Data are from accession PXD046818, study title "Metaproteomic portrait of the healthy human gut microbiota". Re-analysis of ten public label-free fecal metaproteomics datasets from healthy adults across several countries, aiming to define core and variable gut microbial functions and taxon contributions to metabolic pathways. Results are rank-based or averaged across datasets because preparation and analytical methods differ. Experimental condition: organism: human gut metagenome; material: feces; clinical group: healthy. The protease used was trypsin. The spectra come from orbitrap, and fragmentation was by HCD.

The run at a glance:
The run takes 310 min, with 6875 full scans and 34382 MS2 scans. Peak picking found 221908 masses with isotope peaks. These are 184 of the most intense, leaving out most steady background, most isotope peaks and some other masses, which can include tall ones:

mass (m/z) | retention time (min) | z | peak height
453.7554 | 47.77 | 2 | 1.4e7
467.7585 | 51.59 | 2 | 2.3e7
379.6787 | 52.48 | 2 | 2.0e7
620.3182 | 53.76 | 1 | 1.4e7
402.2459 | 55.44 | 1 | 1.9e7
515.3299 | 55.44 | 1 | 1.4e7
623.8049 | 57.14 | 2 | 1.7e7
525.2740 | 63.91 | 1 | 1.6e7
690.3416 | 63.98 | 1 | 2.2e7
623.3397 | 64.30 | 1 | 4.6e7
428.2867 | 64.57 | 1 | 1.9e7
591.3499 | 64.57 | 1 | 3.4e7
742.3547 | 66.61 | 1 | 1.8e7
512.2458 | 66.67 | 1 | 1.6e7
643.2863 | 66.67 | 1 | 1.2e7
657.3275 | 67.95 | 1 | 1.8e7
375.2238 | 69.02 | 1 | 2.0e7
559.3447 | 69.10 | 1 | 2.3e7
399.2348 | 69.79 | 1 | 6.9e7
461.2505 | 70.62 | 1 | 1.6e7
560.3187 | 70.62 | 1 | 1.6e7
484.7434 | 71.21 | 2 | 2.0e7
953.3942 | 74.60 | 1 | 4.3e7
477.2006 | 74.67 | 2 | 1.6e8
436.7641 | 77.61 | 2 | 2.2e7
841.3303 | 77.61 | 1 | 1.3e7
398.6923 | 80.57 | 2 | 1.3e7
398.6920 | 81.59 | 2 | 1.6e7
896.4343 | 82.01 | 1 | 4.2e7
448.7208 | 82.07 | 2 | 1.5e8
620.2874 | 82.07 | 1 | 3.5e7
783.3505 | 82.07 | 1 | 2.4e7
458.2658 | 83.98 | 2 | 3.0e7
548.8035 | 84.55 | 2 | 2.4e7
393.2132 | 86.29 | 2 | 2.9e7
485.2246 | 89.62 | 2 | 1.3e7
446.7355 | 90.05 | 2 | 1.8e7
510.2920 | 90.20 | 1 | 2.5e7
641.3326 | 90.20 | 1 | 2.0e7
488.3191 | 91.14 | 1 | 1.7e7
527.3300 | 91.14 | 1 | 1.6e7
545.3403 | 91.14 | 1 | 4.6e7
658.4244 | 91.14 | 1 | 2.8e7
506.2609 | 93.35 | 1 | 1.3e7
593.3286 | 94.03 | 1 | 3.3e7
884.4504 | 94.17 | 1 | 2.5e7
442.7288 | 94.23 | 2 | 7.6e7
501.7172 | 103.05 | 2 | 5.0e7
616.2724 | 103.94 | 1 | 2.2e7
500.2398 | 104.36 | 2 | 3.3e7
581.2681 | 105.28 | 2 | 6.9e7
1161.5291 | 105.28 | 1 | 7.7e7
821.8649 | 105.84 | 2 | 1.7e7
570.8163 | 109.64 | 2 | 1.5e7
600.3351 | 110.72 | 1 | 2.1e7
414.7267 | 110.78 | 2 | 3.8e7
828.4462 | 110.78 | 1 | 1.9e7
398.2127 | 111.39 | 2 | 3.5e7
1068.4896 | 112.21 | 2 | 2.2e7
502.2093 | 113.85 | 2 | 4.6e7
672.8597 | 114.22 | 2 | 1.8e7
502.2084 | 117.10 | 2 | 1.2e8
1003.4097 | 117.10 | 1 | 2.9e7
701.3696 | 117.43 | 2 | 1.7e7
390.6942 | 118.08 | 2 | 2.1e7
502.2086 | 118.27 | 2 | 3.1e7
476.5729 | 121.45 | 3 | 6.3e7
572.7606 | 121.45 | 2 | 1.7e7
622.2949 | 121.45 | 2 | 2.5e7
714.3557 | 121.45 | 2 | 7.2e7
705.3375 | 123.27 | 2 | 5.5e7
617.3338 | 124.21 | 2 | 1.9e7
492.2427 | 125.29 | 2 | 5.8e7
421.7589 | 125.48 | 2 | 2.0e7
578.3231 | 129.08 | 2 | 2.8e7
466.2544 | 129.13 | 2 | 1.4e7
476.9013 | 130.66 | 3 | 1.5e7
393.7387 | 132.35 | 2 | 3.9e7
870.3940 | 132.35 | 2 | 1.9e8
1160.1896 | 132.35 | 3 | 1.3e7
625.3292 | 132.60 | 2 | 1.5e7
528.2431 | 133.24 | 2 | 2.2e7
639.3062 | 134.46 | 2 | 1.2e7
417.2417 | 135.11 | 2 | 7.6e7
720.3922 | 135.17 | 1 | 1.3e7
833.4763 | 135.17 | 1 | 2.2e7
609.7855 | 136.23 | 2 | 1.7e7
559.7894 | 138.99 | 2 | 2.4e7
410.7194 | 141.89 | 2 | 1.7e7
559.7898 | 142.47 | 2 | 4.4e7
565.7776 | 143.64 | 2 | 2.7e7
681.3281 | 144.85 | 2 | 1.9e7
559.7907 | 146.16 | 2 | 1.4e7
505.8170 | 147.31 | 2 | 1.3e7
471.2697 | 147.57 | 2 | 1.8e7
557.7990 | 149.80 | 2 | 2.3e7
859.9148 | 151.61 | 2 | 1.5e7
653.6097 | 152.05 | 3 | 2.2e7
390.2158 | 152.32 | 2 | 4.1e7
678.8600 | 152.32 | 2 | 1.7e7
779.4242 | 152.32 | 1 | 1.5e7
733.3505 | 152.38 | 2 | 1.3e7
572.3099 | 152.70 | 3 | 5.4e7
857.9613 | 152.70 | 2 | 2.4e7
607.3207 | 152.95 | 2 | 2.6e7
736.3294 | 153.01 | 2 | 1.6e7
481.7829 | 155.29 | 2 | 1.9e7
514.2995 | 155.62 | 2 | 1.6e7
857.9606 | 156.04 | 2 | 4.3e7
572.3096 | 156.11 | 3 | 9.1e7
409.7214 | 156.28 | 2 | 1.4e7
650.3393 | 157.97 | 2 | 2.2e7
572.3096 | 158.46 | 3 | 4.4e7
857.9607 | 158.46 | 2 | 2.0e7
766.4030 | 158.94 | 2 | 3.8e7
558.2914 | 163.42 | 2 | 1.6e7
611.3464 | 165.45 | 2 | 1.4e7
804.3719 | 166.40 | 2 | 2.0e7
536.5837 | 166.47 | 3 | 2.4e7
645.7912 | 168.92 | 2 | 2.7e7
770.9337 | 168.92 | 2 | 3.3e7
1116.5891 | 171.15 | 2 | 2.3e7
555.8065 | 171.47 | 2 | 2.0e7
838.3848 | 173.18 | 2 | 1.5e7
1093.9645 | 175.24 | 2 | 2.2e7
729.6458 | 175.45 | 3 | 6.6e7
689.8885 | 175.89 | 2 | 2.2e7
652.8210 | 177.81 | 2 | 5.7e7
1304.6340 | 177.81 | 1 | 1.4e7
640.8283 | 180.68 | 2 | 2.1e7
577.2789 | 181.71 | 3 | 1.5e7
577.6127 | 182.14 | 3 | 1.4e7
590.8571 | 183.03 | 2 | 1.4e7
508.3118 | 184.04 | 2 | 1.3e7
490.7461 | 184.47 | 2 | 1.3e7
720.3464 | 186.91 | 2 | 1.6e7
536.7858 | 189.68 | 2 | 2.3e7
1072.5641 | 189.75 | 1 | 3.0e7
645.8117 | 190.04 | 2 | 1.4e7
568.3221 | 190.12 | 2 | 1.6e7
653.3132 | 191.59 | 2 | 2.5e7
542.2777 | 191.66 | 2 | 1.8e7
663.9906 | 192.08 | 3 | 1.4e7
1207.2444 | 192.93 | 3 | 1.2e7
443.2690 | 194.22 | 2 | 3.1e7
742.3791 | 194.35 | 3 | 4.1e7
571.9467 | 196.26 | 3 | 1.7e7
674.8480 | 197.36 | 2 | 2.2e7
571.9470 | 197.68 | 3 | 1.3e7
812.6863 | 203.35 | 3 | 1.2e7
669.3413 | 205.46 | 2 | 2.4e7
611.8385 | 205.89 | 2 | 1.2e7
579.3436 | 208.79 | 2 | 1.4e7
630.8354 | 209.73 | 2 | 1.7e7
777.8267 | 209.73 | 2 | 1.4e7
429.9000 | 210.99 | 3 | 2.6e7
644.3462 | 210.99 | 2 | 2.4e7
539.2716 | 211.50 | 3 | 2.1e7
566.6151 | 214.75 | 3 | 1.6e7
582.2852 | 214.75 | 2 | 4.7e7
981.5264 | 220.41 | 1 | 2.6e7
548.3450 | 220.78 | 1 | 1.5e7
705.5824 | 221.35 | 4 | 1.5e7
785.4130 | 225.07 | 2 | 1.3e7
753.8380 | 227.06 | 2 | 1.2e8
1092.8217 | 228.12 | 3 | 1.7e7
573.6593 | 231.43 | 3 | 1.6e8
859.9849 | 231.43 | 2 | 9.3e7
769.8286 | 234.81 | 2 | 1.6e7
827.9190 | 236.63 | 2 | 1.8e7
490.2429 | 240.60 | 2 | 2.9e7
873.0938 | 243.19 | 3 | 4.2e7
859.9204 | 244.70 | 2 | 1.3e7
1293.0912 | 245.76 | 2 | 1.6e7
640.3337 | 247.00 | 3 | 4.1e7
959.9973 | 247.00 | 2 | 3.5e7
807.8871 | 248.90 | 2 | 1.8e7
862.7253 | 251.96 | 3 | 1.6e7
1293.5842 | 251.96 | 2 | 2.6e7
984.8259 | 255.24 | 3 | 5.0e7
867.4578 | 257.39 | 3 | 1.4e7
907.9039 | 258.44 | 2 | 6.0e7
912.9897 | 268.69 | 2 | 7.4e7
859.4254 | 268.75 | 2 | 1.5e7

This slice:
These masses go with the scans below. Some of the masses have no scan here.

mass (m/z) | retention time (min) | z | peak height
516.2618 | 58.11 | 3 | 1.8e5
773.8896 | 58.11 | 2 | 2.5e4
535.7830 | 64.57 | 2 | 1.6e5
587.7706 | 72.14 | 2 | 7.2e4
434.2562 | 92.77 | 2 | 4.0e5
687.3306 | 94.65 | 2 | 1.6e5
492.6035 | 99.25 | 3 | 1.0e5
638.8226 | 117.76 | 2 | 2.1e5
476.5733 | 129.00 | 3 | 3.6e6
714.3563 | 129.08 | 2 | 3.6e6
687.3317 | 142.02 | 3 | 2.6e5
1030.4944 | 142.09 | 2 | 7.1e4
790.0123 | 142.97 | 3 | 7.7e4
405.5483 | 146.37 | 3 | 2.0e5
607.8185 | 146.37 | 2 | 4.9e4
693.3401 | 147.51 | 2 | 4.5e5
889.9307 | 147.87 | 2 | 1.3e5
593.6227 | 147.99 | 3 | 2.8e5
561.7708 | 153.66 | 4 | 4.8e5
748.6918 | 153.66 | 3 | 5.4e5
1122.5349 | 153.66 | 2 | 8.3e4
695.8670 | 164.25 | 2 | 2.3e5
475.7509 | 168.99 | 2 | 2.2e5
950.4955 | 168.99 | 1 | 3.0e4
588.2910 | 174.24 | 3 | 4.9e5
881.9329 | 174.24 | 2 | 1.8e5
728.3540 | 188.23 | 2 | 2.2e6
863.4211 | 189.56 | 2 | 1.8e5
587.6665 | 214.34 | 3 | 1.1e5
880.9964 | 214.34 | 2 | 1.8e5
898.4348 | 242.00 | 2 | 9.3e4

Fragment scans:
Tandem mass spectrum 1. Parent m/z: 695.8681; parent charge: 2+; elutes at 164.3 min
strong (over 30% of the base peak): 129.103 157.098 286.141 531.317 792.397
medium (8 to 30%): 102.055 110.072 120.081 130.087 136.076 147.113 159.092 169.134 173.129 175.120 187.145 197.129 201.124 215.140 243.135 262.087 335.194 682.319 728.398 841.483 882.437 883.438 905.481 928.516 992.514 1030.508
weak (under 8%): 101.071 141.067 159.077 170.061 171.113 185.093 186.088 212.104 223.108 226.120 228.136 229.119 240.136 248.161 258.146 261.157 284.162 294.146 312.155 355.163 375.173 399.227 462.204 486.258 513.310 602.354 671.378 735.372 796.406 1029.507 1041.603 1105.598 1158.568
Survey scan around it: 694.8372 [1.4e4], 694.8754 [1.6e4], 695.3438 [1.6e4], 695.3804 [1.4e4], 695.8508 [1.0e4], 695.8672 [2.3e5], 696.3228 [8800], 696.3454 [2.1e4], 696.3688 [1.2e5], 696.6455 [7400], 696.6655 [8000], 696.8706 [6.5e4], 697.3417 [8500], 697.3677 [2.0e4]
Sequence: GVELSLGGM[+15.9949]PVSTK
Probability: 0.99
Peaks accounted for: y1 (147.11), y2 (248.16), y3 (335.19), y5 (531.32), y7 (735.37), y8 (792.40), y9 (905.48), y10 (992.51), y11 (1105.60), b2 (157.10), b3 (286.14), b4 (399.23), b5 (486.26), y1-17 (130.09), y5-18 (513.31), y7-64 (671.38), y8-64 (728.40), y9-64 (841.48), y10-64 (928.52), y11-64 (1041.60), a2 (129.10), a3 (258.15), internal-PV-28 (169.13), internal-LG (171.11), internal-LS-28 (173.13), internal-PV (197.13), internal-LS (201.12), internal-EL-28 (215.14), internal-LGG (228.14), internal-VE (229.12), internal-EL (243.14), internal-GGM[+15.9949] (262.09), internal-PVS (284.16), internal-LGGM[+15.9949] (375.17), imm(E) (102.06)

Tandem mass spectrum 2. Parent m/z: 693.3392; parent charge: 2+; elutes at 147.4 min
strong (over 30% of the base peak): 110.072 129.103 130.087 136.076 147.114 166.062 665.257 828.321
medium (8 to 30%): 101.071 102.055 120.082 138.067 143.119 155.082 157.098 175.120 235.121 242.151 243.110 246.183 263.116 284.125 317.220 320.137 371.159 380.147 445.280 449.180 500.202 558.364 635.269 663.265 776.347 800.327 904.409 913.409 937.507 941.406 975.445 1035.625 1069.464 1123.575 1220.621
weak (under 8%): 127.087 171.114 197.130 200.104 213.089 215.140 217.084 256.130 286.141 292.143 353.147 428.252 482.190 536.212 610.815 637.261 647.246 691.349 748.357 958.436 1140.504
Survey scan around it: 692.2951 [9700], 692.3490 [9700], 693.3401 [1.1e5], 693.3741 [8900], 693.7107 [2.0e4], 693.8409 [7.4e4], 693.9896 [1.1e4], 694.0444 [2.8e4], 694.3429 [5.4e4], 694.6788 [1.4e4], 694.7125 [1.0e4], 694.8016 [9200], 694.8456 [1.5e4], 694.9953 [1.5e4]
Sequence: HPGEDAGLYEAVK
Probability: 0.99
Peaks accounted for: y1 (147.11), y2 (246.18), y3 (317.22), b2 (235.12), b3 (292.14), b5 (536.21), b10 (1069.46), b11 (1140.50), y1-18 (129.10), y1-17 (130.09), y4-18 (428.25), internal-AGL (242.15), internal-PGE (284.13), imm(E) (102.06), imm(H) (110.07), imm(Y) (136.08)

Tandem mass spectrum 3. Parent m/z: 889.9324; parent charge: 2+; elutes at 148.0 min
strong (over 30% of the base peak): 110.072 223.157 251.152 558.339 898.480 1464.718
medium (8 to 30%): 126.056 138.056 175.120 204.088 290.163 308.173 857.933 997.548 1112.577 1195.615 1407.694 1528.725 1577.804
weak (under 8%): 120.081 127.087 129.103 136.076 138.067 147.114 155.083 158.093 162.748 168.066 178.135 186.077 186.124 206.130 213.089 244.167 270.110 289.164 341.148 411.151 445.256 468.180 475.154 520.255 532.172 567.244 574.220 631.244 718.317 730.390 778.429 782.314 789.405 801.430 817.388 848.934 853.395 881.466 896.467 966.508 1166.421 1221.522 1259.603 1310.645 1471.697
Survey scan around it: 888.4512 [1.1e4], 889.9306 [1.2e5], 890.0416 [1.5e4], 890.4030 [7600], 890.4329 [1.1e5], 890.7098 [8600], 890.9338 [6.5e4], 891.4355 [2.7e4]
Sequence: HLGPDM[+15.9949]DVPAGDIGVGGR
Probability: 0.99
Peaks accounted for: y1 (175.12), y3 (289.16), y5 (445.26), y6 (558.34), y8 (730.39), y9 (801.43), y10 (898.48), y11 (997.55), y12 (1112.58), y13 (1259.60), y15 (1471.70), y16 (1528.73), b2 (251.15), b3 (308.17), b5 (520.26), b7 (782.31), b12 (1221.52), y1-17 (158.09), y13-64 (1195.62), y14-64 (1310.65), y15-64 (1407.69), y16-64 (1464.72), y17-64 (1577.80), b3-18 (290.16), b7-64 (718.32), b8-64 (817.39), a2 (223.16), precursor-64^2 (857.93), internal-GP-28 (127.09), internal-GP (155.08), internal-PD (213.09), internal-GPD (270.11), internal-PAGD (341.15), internal-PDM[+15.9949]D (475.15), internal-PDM[+15.9949]DV (574.22), imm(H) (110.07)

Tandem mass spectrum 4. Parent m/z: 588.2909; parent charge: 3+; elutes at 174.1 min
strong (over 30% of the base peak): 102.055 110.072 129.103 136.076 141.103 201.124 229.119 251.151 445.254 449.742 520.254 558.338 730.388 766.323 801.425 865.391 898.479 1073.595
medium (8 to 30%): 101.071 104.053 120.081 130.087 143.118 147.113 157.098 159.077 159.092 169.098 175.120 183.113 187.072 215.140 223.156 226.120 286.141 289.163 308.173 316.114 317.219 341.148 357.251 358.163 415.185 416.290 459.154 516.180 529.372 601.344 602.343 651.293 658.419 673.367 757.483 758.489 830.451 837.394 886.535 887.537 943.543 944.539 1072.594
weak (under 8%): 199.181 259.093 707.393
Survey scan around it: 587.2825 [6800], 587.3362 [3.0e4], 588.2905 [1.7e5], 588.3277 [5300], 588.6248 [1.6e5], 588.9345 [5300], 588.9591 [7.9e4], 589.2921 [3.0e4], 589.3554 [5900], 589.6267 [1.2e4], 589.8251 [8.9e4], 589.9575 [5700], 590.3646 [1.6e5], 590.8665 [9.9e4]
Relative to scan 3, the neutral mass is about 16.00 Da lighter. Shared peaks include that scan's b5, y1, y3, y5, y6, y8, y9 and y10. Moved by the same mass: that scan's b7 to 766.32.
Sequence: HLGPDMDVPAGDIGVGGR
Probability: 0.99
Peaks accounted for: y1 (175.12), y3 (289.16), y5 (445.25), y6 (558.34), y7 (673.37), y8 (730.39), y9 (801.43), y10 (898.48), y10^2 (449.74), b2 (251.15), b3 (308.17), b5 (520.25), b6 (651.29), b7 (766.32), b8 (865.39), a2 (223.16), a8 (837.39), internal-GV-28 (129.10), internal-PA-28 (141.10), internal-GV (157.10), internal-PA (169.10), internal-DI-28 (201.12), internal-PAG (226.12), internal-DI (229.12), internal-GDI (286.14), internal-PAGD (341.15), internal-PDMD (459.15), imm(M) (104.05), imm(H) (110.07)

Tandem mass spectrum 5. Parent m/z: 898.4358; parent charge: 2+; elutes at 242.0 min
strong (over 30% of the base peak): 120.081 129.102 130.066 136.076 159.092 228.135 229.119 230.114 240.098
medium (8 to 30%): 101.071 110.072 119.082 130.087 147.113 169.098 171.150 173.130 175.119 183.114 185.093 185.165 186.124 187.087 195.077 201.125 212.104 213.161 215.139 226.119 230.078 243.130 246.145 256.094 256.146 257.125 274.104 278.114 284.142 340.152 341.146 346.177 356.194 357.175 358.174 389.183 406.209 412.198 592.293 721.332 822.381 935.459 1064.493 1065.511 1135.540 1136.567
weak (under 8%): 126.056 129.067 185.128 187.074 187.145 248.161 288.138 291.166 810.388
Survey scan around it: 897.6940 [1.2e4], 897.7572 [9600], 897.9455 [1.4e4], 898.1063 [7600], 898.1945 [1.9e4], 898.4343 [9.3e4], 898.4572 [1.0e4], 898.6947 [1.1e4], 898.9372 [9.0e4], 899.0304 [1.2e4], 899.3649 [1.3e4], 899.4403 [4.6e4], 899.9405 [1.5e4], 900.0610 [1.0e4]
Sequence: YNKWETIEAWTQQV
Probability: 0.99
Peaks accounted for: y2 (246.15), b2 (278.11), b3 (406.21), b4 (592.29), b5 (721.33), b6 (822.38), b7 (935.46), b9 (1135.54), y2-18 (228.14), y2-17 (229.12), y3-18 (356.19), y3-17 (357.18), b3-17 (389.18), internal-TQQ (358.17), imm(Q) (101.07), imm(Y) (136.08), imm(W) (159.09)

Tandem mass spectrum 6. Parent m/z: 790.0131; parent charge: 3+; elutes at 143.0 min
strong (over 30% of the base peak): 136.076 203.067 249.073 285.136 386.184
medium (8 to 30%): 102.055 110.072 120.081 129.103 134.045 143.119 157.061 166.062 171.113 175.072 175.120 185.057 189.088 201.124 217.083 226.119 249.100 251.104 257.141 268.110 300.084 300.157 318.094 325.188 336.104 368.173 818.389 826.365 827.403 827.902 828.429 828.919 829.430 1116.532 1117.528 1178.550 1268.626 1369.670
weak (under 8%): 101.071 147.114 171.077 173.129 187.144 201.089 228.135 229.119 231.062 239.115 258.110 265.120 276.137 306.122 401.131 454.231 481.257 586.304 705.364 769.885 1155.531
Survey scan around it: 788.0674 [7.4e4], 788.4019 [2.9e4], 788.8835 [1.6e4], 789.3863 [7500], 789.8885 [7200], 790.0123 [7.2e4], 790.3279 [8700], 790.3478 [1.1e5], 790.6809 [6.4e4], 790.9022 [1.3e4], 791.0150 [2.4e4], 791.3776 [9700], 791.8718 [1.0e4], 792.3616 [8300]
Sequence: FHTLSGGKPQVEGAEDYTDSDD
Probability: 0.90
Peaks accounted for: y1 (134.05), y2 (249.07), y3 (336.10), b2 (285.14), b3 (386.18), b5 (586.30), b14^2 (705.36), b15^2 (769.89), b16^2 (827.40), y2-18 (231.06), y3-18 (318.09), b3-18 (368.17), b4-18 (481.26), b16-18^2 (818.39), a2 (257.14), internal-LS-28 (173.13), internal-DS-28 (175.07), internal-DS-18 (185.06), internal-TD-28 (189.09), internal-AE (201.09), internal-LS (201.12), internal-DS (203.07), internal-TD (217.08), internal-PQ (226.12), internal-QV (228.14), internal-VE (229.12), internal-HT (239.12), internal-EGA (258.11), internal-YT (265.12), internal-PQV (325.19), internal-PQVE (454.23), imm(Q) (101.07), imm(E) (102.06), imm(H) (110.07), imm(F) (120.08), imm(Y) (136.08), b16^2 M+1 (827.90)

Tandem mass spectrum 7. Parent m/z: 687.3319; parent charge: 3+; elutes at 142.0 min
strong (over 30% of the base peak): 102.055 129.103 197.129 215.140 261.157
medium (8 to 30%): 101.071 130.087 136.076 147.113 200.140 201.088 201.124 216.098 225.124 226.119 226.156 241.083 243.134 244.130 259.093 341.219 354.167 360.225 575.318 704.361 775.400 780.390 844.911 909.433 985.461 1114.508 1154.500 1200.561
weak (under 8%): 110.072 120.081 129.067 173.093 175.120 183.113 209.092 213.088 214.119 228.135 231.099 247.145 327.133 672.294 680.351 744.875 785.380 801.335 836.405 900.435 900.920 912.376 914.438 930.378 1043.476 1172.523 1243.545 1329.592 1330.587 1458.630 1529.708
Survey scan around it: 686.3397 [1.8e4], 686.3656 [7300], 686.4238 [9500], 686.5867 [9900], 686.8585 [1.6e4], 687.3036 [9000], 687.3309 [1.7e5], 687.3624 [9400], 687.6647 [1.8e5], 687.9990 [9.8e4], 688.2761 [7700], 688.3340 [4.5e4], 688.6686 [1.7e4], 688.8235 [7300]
Sequence: ELEEAEERADIAESQVNK
Probability: 0.99
Peaks accounted for: y1 (147.11), y2 (261.16), y3 (360.23), y5 (575.32), y6 (704.36), y7 (775.40), y12^2 (680.35), y13^2 (744.88), y14^2 (780.39), y15^2 (844.91), y16^2 (909.43), b2 (243.13), b10 (1172.52), y1-18 (129.10), y1-17 (130.09), y2-17 (244.13), y15-17^2 (836.41), y16-17^2 (900.92), b2-18 (225.12), b3-18 (354.17), b10-18 (1154.50), a1 (102.06), a2 (215.14), internal-EA-28 (173.09), internal-QV-28 (200.14), internal-EA (201.09), internal-VN (214.12), internal-SQ (216.10), internal-QV (228.14), internal-EE-28 (231.10), internal-EE-18 (241.08), internal-EE (259.09), imm(Q) (101.07)

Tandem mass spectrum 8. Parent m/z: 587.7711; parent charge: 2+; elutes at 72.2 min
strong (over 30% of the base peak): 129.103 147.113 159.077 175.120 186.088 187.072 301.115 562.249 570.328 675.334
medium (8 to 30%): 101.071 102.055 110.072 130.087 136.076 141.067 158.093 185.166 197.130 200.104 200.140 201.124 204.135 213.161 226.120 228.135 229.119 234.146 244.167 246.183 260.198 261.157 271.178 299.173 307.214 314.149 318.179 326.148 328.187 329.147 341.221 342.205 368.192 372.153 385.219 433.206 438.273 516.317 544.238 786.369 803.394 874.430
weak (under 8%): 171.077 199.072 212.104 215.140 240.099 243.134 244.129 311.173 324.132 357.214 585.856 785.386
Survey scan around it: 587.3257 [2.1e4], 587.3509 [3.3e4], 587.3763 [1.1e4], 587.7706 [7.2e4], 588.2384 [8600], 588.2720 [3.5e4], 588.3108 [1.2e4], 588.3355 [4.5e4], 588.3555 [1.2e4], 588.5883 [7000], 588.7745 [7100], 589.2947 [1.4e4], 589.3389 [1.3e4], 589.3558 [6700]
Sequence: DANAQIEN[+0.9840]GNK
Probability: 0.99
Peaks accounted for: y1 (147.11), y2 (261.16), y3 (318.18), y4 (433.21), y5 (562.25), y6 (675.33), y7 (803.39), y8 (874.43), b2 (187.07), b3 (301.12), b4 (372.15), y1-18 (129.10), y1-17 (130.09), y2-17 (244.13), y5-18 (544.24), y7-18 (785.39), y7-17 (786.37), a2 (159.08), internal-AN-28 (158.09), internal-AN (186.09), internal-AQ (200.10), internal-IE-28 (215.14), internal-IE (243.13), internal-NAQ (314.15), imm(Q) (101.07), imm(E) (102.06)

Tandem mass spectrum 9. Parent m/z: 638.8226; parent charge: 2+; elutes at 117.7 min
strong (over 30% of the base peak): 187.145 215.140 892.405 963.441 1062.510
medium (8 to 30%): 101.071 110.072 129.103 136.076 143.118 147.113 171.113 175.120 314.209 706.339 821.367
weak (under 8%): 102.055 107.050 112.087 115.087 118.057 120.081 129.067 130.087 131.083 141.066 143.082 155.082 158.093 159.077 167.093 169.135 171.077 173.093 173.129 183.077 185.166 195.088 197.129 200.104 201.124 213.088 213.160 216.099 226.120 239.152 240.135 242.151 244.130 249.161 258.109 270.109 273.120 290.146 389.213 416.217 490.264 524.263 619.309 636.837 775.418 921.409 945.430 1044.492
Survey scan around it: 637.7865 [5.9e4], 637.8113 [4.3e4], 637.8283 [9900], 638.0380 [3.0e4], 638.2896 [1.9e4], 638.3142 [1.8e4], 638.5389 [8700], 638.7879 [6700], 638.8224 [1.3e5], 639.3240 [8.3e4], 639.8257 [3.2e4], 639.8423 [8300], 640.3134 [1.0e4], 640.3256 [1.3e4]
Sequence: TLVAADSETVDR
Probability: 0.99
Peaks accounted for: y1 (175.12), y2 (290.15), y3 (389.21), y4 (490.26), y5 (619.31), y6 (706.34), y7 (821.37), y8 (892.41), y9 (963.44), y10 (1062.51), b2 (215.14), b3 (314.21), y1-17 (158.09), y2-17 (273.12), y9-18 (945.43), y10-18 (1044.49), b2-18 (197.13), a2 (187.15), internal-AA-28 (115.09), internal-AA (143.08), internal-VA-28 (143.12), internal-VA (171.11), internal-TV-28 (173.13), internal-LV-28 (185.17), internal-TV (201.12), internal-LV (213.16), internal-VAA (242.15), internal-AAD (258.11), imm(E) (102.06), imm(R-17) (112.09)

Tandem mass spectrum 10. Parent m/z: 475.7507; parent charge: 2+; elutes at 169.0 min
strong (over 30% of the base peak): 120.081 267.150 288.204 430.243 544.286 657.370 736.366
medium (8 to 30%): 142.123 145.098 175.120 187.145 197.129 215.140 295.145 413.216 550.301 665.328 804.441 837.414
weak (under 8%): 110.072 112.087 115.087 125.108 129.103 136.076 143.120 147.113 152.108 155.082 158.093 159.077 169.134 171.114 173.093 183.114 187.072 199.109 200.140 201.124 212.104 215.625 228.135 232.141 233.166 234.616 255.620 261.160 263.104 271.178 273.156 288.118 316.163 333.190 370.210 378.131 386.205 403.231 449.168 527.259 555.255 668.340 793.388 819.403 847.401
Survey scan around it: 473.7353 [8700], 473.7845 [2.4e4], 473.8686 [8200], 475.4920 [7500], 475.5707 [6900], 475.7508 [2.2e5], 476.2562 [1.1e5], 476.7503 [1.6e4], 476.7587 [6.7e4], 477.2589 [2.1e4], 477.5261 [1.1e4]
Sequence: LTADFDLR
Probability: 0.99
Peaks accounted for: y1 (175.12), y2 (288.20), y3 (403.23), y4 (550.30), y5 (665.33), y6 (736.37), y7 (837.41), b2 (215.14), y1-17 (158.09), y2-17 (271.18), y3-17 (386.21), y7-18 (819.40), b2-18 (197.13), a2 (187.15), internal-TA-28 (145.10), internal-TA-18 (155.08), internal-AD-28 (159.08), internal-TA (173.09), internal-AD (187.07), internal-DF (263.10), internal-TAD (288.12), internal-DFD (378.13), internal-ADFD (449.17), imm(R-17) (112.09), imm(F) (120.08)
Probably co-isolated: FFINPTGR (2+), giving y2 (232.14), b2 (295.15), y3 (333.19), y4 (430.24), y5 (544.29), y6 (657.37), y7 (804.44)

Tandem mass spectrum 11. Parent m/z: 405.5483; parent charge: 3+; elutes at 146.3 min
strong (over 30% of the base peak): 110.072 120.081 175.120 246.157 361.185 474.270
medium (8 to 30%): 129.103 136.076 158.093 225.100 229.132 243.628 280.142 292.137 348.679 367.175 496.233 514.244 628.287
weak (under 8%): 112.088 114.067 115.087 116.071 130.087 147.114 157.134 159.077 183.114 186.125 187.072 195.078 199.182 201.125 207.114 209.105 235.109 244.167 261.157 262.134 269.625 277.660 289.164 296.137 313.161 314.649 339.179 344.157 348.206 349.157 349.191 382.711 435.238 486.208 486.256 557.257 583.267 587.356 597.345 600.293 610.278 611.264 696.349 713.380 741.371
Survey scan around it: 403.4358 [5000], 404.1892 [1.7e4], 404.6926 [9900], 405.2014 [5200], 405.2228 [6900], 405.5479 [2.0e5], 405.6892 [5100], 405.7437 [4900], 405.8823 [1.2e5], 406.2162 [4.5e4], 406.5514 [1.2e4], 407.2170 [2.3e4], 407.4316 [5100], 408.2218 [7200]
Sequence: AAHSFNLLDAR
Probability: 0.99
Peaks accounted for: y1 (175.12), y2 (246.16), y3 (361.19), y4 (474.27), y5 (587.36), b3 (280.14), b4 (367.18), b5 (514.24), b6 (628.29), b6^2 (314.65), b7 (741.37), y1-17 (158.09), y2-17 (229.13), y3-17 (344.16), b3-18 (262.13), b5-18 (496.23), b6-18 (610.28), b6-17 (611.26), a2 (115.09), a4 (339.18), a6 (600.29), a7 (713.38), internal-DA-28 (159.08), internal-DA (187.07), internal-SF-28 (207.11), internal-AH (209.11), internal-HS (225.10), internal-SF (235.11), internal-AHS (296.14), imm(H) (110.07), imm(R-17) (112.09), imm(F) (120.08)

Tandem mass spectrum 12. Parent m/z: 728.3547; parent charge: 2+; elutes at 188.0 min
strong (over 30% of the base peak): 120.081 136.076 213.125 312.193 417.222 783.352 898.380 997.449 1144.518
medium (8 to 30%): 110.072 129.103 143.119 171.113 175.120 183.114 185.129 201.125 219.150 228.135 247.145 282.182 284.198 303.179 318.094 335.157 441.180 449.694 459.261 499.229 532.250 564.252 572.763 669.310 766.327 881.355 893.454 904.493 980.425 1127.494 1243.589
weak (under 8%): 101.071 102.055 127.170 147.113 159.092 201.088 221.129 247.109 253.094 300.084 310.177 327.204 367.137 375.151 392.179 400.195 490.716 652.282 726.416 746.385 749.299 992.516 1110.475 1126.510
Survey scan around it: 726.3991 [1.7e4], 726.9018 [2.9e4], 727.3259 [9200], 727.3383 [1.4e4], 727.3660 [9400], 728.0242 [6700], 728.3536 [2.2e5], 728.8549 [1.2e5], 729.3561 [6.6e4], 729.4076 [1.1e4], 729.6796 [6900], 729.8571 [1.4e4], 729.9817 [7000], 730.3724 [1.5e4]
Sequence: [+27.9949]-ALVFVDNHDNQR
Probability: 0.90
Peaks accounted for: y1 (175.12), y2 (303.18), y3 (417.22), y4 (532.25), y5 (669.31), y6 (783.35), y6^2 (392.18), y7 (898.38), y7^2 (449.69), y8 (997.45), y8^2 (499.23), y9 (1144.52), y9^2 (572.76), y10 (1243.59), b2 (213.13), b3 (312.19), b4 (459.26), y3-17 (400.20), y5-17 (652.28), y6-17 (766.33), y7-17 (881.36), y7-17^2 (441.18), y8-17 (980.43), y8-17^2 (490.72), y9-18 (1126.51), y9-17 (1127.49), y9-17^2 (564.25), a2 (185.13), a3 (284.20), internal-VF-28 (219.15), internal-VF (247.15), internal-HD (253.09), internal-DNH (367.14), imm(Q) (101.07), imm(H) (110.07), imm(F) (120.08)

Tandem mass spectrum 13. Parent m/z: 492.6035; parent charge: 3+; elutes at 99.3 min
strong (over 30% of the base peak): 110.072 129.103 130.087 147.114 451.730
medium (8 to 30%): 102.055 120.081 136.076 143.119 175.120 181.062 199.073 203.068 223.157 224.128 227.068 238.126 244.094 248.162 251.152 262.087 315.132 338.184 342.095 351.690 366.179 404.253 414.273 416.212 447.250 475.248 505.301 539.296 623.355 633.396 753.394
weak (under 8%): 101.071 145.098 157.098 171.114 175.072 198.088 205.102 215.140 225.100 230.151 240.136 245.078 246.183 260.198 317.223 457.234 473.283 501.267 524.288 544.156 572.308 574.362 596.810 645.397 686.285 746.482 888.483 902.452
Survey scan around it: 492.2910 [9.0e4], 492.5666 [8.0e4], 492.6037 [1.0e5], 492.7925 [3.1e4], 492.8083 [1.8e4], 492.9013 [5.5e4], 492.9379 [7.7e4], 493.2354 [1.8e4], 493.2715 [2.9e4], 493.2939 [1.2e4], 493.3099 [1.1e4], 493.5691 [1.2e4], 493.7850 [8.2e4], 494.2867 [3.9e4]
Sequence: TAKRMNVSPSAVSK
Probability: 0.90
Peaks accounted for: y1 (147.11), y4 (404.25), y7^2 (338.18), b6^2 (351.69), b8 (888.48), b11^2 (572.31), y1-18 (129.10), y1-17 (130.09), y5-18 (473.28), y10-18^2 (501.27), a2 (145.10)

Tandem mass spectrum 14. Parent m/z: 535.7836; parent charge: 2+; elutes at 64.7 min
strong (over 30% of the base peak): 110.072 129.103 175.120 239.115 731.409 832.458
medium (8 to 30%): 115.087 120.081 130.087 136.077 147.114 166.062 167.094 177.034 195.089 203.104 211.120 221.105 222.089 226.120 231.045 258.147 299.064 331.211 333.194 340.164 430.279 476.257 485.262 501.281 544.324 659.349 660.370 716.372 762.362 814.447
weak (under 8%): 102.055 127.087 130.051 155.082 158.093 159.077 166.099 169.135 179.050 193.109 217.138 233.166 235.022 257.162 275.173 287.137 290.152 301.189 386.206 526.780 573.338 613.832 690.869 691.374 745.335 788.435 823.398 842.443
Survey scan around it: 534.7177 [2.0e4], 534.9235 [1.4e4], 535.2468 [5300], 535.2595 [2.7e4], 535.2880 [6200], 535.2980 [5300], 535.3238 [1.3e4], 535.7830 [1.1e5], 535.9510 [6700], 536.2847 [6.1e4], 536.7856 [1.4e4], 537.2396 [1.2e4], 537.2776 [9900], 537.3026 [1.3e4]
Sequence: THTASGLVER
Probability: 0.99
Peaks accounted for: y1 (175.12), y5 (573.34), y6 (660.37), y7 (731.41), y8 (832.46), y9^2 (485.26), b2 (239.12), b3 (340.16), y1-17 (158.09), y2-17 (287.14), y3-17 (386.21), y8-18 (814.45), y9-18^2 (476.26), b2-18 (221.11), a2 (211.12), precursor-18^2 (526.78), internal-AS (159.08), internal-SGL (258.15), imm(E) (102.06), imm(H) (110.07)

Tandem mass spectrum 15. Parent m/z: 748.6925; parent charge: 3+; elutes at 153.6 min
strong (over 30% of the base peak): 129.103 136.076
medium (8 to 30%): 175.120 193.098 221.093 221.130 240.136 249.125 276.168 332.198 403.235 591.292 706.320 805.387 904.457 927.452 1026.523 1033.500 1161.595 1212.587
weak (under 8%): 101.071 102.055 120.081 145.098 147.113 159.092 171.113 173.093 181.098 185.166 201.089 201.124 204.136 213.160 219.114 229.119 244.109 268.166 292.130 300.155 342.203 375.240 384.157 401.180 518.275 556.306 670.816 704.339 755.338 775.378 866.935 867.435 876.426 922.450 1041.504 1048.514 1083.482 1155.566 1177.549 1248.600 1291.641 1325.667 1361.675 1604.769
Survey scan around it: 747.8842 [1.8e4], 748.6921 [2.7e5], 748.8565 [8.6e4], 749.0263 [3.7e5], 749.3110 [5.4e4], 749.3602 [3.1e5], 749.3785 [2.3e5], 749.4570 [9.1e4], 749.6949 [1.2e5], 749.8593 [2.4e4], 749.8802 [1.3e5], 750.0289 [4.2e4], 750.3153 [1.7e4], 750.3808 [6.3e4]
Sequence: YGYQKDQAEKEVVDWETR
Probability: 0.99
Peaks accounted for: y1 (175.12), y2 (276.17), y4 (591.29), y5 (706.32), y6 (805.39), y7 (904.46), y8 (1033.50), y9 (1161.60), y11 (1361.68), y13 (1604.77), y14^2 (866.94), b2 (221.09), b3 (384.16), b6 (755.34), b9 (1083.48), b11^2 (670.82), y15-17^2 (922.45), a2 (193.10), internal-AE (201.09), internal-EV-28 (201.12), internal-EV (229.12), internal-YQ (292.13), imm(Q) (101.07), imm(E) (102.06), imm(Y) (136.08), imm(W) (159.09), y14^2 M+1 (867.44)
Probably co-isolated: ATLGEVGNAEHMLR (2+), giving b2 (173.09), y4 (556.31), y8 (927.45), y9 (1026.52), y10 (1155.57), y11 (1212.59), y12 (1325.67)

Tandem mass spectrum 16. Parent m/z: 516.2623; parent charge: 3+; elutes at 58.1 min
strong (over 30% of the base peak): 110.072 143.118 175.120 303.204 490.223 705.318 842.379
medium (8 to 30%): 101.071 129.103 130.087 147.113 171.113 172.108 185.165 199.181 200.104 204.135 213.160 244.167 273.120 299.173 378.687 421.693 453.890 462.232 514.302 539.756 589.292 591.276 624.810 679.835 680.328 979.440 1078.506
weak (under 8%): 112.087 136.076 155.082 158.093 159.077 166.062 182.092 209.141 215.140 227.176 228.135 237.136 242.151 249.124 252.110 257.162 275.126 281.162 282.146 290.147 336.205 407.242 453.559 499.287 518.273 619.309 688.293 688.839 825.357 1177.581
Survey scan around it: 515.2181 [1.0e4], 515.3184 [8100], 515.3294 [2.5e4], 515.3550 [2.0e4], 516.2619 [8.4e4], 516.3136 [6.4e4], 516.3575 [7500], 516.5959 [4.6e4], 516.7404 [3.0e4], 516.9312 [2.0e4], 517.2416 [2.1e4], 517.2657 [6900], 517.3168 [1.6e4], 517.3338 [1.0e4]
Sequence: AVQAVVHHNETADR
Probability: 0.99
Peaks accounted for: y1 (175.12), y2 (290.15), y4 (462.23), y5 (591.28), y6 (705.32), y7 (842.38), y7^2 (421.69), y8 (979.44), y8^2 (490.22), y9 (1078.51), y9^2 (539.76), y10 (1177.58), y10^2 (589.29), y11^2 (624.81), y12^2 (688.84), b2 (171.11), b3 (299.17), y1-17 (158.09), y2-17 (273.12), y6-17 (688.29), y7-17 (825.36), y12-18^2 (679.84), y12-17^2 (680.33), b3-18 (281.16), b3-17 (282.15), a2 (143.12), internal-QA-28 (172.11), internal-QA (200.10), internal-VH-28 (209.14), internal-VQ (228.14), internal-VH (237.14), internal-HN (252.11), internal-HH (275.13), internal-VVH (336.21), internal-AVVH (407.24), imm(Q) (101.07), imm(H) (110.07), imm(R-17) (112.09)

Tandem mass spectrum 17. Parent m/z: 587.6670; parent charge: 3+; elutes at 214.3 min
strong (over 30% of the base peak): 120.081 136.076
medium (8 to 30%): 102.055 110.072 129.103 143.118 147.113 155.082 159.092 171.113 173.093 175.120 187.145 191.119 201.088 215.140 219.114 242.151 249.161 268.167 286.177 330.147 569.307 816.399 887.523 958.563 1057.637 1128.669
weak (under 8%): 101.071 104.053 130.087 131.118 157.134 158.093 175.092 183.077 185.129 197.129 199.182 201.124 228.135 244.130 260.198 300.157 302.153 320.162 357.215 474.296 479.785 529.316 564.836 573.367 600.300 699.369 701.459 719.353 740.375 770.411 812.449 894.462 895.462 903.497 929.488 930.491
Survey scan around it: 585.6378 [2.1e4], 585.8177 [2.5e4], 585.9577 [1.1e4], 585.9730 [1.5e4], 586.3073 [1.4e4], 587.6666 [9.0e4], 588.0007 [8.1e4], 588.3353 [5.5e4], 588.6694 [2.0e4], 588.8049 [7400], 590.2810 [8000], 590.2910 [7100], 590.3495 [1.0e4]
Sequence: EAFATIAVAADKVDVLK
Probability: 0.99
Peaks accounted for: y1 (147.11), y2 (260.20), y4 (474.30), y5 (573.37), y6 (701.46), y8 (887.52), y9 (958.56), y9^2 (479.79), y10 (1057.64), y10^2 (529.32), y11 (1128.67), y11^2 (564.84), b2 (201.09), y1-18 (129.10), y1-17 (130.09), b2-18 (183.08), b3-18 (330.15), a1 (102.06), a2 (173.09), a3 (320.16), internal-AV-28 (143.12), internal-IA-28 (157.13), internal-AV (171.11), internal-IA (185.13), internal-TI-28 (187.15), internal-AF-28 (191.12), internal-TI-18 (197.13), internal-TI (215.14), internal-AF (219.11), internal-AVA (242.15), internal-DK (244.13), internal-ATI-18 (268.17), internal-ATI (286.18), internal-ATIA (357.22), imm(F) (120.08)

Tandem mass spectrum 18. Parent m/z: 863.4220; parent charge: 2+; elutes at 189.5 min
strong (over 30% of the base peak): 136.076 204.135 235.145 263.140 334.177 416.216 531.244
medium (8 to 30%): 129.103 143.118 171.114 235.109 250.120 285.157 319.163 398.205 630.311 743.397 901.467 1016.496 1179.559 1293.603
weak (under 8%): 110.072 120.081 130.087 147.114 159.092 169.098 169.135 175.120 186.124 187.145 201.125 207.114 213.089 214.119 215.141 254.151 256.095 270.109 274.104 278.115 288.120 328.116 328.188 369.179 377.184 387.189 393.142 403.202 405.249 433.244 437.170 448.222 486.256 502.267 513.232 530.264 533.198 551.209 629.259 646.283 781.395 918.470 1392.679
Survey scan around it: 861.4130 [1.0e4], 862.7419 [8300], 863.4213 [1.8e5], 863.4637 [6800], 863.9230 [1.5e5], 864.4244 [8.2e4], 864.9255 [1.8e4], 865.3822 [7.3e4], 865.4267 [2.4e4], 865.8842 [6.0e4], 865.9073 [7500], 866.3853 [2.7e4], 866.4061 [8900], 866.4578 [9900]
Sequence: not identified

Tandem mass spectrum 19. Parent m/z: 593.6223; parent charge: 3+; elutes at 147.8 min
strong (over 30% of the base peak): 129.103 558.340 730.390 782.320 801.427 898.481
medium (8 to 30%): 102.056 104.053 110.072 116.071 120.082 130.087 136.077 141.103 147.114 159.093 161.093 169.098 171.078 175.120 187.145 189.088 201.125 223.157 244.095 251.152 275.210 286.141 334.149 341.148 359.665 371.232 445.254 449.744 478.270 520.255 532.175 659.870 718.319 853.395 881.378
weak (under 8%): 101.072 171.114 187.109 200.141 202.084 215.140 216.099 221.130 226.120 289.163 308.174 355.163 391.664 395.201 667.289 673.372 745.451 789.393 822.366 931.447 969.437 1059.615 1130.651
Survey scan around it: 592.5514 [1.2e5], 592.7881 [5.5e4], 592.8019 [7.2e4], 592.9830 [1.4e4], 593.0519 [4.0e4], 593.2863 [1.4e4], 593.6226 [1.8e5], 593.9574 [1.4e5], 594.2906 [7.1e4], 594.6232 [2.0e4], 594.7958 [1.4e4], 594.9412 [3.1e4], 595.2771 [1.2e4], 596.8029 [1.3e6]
The same neutral mass as scan 3, at another charge and at about the same time. Recurring here: that scan's b7, y1, y3, y5, y6, y8, y9 and y10.
Sequence: HLGPDM[+15.9949]DVPAGDIGVGGR
Probability: 0.99
Peaks accounted for: y1 (175.12), y3 (289.16), y5 (445.25), y6 (558.34), y7 (673.37), y8 (730.39), y9 (801.43), y10 (898.48), y10^2 (449.74), b2 (251.15), b3 (308.17), b5 (520.26), b6 (667.29), b6^2 (334.15), b7 (782.32), b7^2 (391.66), b7-64 (718.32), a2 (223.16), internal-PA-28 (141.10), internal-PA (169.10), internal-LG (171.11), internal-PAG (226.12), internal-AGD (244.10), internal-GDI (286.14), internal-PAGD (341.15), imm(M) (104.05), imm(H) (110.07)

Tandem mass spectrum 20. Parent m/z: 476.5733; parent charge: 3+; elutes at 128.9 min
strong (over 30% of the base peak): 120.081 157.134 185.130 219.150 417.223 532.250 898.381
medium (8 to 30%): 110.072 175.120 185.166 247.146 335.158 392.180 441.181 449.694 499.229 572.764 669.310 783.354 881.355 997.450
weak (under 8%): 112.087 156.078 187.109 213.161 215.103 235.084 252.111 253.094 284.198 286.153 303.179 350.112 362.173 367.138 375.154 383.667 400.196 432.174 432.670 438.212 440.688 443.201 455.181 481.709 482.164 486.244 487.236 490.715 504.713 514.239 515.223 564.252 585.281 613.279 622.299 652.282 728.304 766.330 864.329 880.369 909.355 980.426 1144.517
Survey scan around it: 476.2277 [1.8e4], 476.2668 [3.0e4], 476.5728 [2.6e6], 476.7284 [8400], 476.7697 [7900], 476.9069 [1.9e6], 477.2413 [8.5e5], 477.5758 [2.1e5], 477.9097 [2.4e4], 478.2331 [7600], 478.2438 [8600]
Against scan 12, the neutral mass is about 28.00 Da lighter. Recurring here: that scan's y6, y6^2, y7, y7^2, y8, y8^2, y9 and y9^2. Shifted by that mass: that scan's b2 to 185.13, b3 to 284.20.
Sequence: ALVFVDNHDNQR
Probability: 0.99
Peaks accounted for: y1 (175.12), y2 (303.18), y3 (417.22), y4 (532.25), y5 (669.31), y5^2 (335.16), y6 (783.35), y6^2 (392.18), y7 (898.38), y7^2 (449.69), y8 (997.45), y8^2 (499.23), y9 (1144.52), y9^2 (572.76), y10^2 (622.30), b2 (185.13), b3 (284.20), y2-17 (286.15), y3-17 (400.20), y4-18 (514.24), y4-17 (515.22), y5-17 (652.28), y6-17 (766.33), y6-17^2 (383.67), y7-18 (880.37), y7-17 (881.36), y7-18^2 (440.69), y7-17^2 (441.18), y8-17 (980.43), y8-17^2 (490.72), y9-17^2 (564.25), a2 (157.13), internal-LV-28 (185.17), internal-VD-28 (187.11), internal-LV (213.16), internal-VD (215.10), internal-VF-28 (219.15), internal-VF (247.15), internal-NH (252.11), internal-HD (253.09), internal-FVD (362.17), internal-DNH (367.14), internal-DNHD (482.16), imm(H) (110.07), imm(R-17) (112.09), imm(F) (120.08)

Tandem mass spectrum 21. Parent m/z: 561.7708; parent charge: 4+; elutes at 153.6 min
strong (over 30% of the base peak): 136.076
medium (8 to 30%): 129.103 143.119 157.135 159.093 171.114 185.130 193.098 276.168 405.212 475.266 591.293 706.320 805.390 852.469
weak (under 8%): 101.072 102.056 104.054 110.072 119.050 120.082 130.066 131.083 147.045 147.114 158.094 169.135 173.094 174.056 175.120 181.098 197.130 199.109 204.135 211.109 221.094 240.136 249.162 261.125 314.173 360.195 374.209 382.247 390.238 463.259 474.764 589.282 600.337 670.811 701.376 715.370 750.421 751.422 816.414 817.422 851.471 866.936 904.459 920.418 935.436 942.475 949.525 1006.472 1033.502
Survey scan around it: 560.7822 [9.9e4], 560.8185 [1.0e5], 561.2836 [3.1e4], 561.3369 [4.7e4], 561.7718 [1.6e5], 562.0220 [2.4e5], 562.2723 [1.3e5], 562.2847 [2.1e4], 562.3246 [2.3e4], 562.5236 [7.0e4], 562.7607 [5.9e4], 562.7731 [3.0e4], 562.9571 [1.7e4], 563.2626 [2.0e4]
The same neutral mass as scan 15, in a different charge state and at about the same time. The peaks in common include that scan's y1, y2, y4, y5, y6, y7, y8 and y14^2.
Sequence: YGYQKDQAEKEVVDWETR
Probability: 0.99
Peaks accounted for: y1 (175.12), y2 (276.17), y3 (405.21), y4 (591.29), y5 (706.32), y6 (805.39), y7 (904.46), y8 (1033.50), y14^2 (866.94), b2 (221.09), b11^2 (670.81), y1-17 (158.09), a2 (193.10), internal-VVD (314.17), imm(Q) (101.07), imm(E) (102.06), imm(Y) (136.08), imm(W) (159.09)

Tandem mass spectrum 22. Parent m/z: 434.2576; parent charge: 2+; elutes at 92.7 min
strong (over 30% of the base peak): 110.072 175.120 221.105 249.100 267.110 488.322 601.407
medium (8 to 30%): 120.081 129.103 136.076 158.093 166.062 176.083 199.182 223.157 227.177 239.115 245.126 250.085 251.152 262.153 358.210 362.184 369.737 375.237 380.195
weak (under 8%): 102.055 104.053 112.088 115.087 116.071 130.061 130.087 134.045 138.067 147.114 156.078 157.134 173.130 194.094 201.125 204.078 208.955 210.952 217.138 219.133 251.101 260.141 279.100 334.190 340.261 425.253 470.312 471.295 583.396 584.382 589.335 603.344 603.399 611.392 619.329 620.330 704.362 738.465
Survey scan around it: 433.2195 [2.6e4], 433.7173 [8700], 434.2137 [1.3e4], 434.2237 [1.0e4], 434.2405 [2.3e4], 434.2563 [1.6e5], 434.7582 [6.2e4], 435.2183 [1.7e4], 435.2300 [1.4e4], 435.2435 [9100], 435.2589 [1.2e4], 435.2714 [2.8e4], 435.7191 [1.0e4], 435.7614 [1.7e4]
Sequence: EHLSLLR
Probability: 0.60
Also possible: EHLLSLR 0.05
Peaks accounted for, assuming the first: y1 (175.12), y4 (488.32), y5 (601.41), y6 (738.47), y6^2 (369.74), b2 (267.11), b3 (380.20), y1-17 (158.09), y4-18 (470.31), y4-17 (471.30), y5-18 (583.40), y5-17 (584.38), b2-18 (249.10), b3-18 (362.18), a1 (102.06), a2 (239.12), precursor-18^2 (425.25), internal-LS-28 (173.13), internal-LL-28 (199.18), internal-LS (201.13), internal-HL-28 (223.16), internal-LL (227.18), internal-HL (251.15), imm(H) (110.07), imm(R-17) (112.09)

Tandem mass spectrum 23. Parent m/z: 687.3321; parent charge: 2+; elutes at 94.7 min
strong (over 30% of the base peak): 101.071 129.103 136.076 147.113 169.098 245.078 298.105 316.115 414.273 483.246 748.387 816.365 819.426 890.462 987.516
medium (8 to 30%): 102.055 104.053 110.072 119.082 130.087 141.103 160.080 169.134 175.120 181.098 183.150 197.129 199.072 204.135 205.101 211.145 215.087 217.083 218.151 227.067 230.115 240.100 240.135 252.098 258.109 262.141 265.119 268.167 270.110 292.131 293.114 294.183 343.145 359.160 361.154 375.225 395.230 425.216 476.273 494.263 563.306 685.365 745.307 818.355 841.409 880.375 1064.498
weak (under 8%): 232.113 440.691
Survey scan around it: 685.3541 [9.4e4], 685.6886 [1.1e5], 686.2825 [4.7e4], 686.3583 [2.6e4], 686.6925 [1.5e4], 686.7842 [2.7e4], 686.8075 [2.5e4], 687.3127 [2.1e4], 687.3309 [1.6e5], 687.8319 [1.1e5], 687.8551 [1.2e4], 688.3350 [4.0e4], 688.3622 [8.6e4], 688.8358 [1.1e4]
Sequence: EDAAPAAGQSTLDK
Probability: 0.99
Peaks accounted for: y1 (147.11), y2 (262.14), y3 (375.23), y4 (476.27), y5 (563.31), y7 (748.39), y8 (819.43), y9 (890.46), y10 (987.52), y10^2 (494.26), b2 (245.08), b3 (316.12), y1-18 (129.10), y1-17 (130.09), b2-18 (227.07), b3-18 (298.11), a1 (102.06), a2 (217.08), internal-AP-28 (141.10), internal-AP (169.10), internal-AAP (240.14), internal-DAA (258.11), internal-PAAGQ (425.22), imm(Q) (101.07)

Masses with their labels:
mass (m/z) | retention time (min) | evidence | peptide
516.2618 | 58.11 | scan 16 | AVQAVVHHNETADR
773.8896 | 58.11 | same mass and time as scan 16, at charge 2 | AVQAVVHHNETADR
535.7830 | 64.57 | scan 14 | THTASGLVER
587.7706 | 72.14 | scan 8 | DANAQIEN[+0.9840]GNK
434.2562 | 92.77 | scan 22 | EHLSLLR (uncertain)
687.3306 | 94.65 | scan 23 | EDAAPAAGQSTLDK
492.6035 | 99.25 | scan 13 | TAKRMNVSPSAVSK
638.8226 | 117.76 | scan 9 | TLVAADSETVDR
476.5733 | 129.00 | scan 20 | ALVFVDNHDNQR
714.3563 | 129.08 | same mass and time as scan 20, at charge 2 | ALVFVDNHDNQR
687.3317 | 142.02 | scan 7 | ELEEAEERADIAESQVNK
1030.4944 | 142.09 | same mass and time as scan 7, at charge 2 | ELEEAEERADIAESQVNK
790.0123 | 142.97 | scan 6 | FHTLSGGKPQVEGAEDYTDSDD
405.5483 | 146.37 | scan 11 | AAHSFNLLDAR
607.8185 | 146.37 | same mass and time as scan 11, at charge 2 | AAHSFNLLDAR
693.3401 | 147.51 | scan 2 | HPGEDAGLYEAVK
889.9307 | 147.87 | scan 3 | HLGPDM[+15.9949]DVPAGDIGVGGR
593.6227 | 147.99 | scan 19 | HLGPDM[+15.9949]DVPAGDIGVGGR
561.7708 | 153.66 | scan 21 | YGYQKDQAEKEVVDWETR
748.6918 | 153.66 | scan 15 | YGYQKDQAEKEVVDWETR
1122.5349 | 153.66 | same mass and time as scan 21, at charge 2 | YGYQKDQAEKEVVDWETR
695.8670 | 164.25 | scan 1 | GVELSLGGM[+15.9949]PVSTK
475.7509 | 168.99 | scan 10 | LTADFDLR
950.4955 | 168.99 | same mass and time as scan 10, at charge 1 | LTADFDLR
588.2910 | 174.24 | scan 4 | HLGPDMDVPAGDIGVGGR
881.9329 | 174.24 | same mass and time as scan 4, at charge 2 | HLGPDMDVPAGDIGVGGR
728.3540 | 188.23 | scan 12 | [+27.9949]-ALVFVDNHDNQR
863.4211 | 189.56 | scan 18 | unassigned
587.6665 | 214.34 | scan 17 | EAFATIAVAADKVDVLK
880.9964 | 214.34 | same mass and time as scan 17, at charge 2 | EAFATIAVAADKVDVLK
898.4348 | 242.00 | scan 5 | YNKWETIEAWTQQV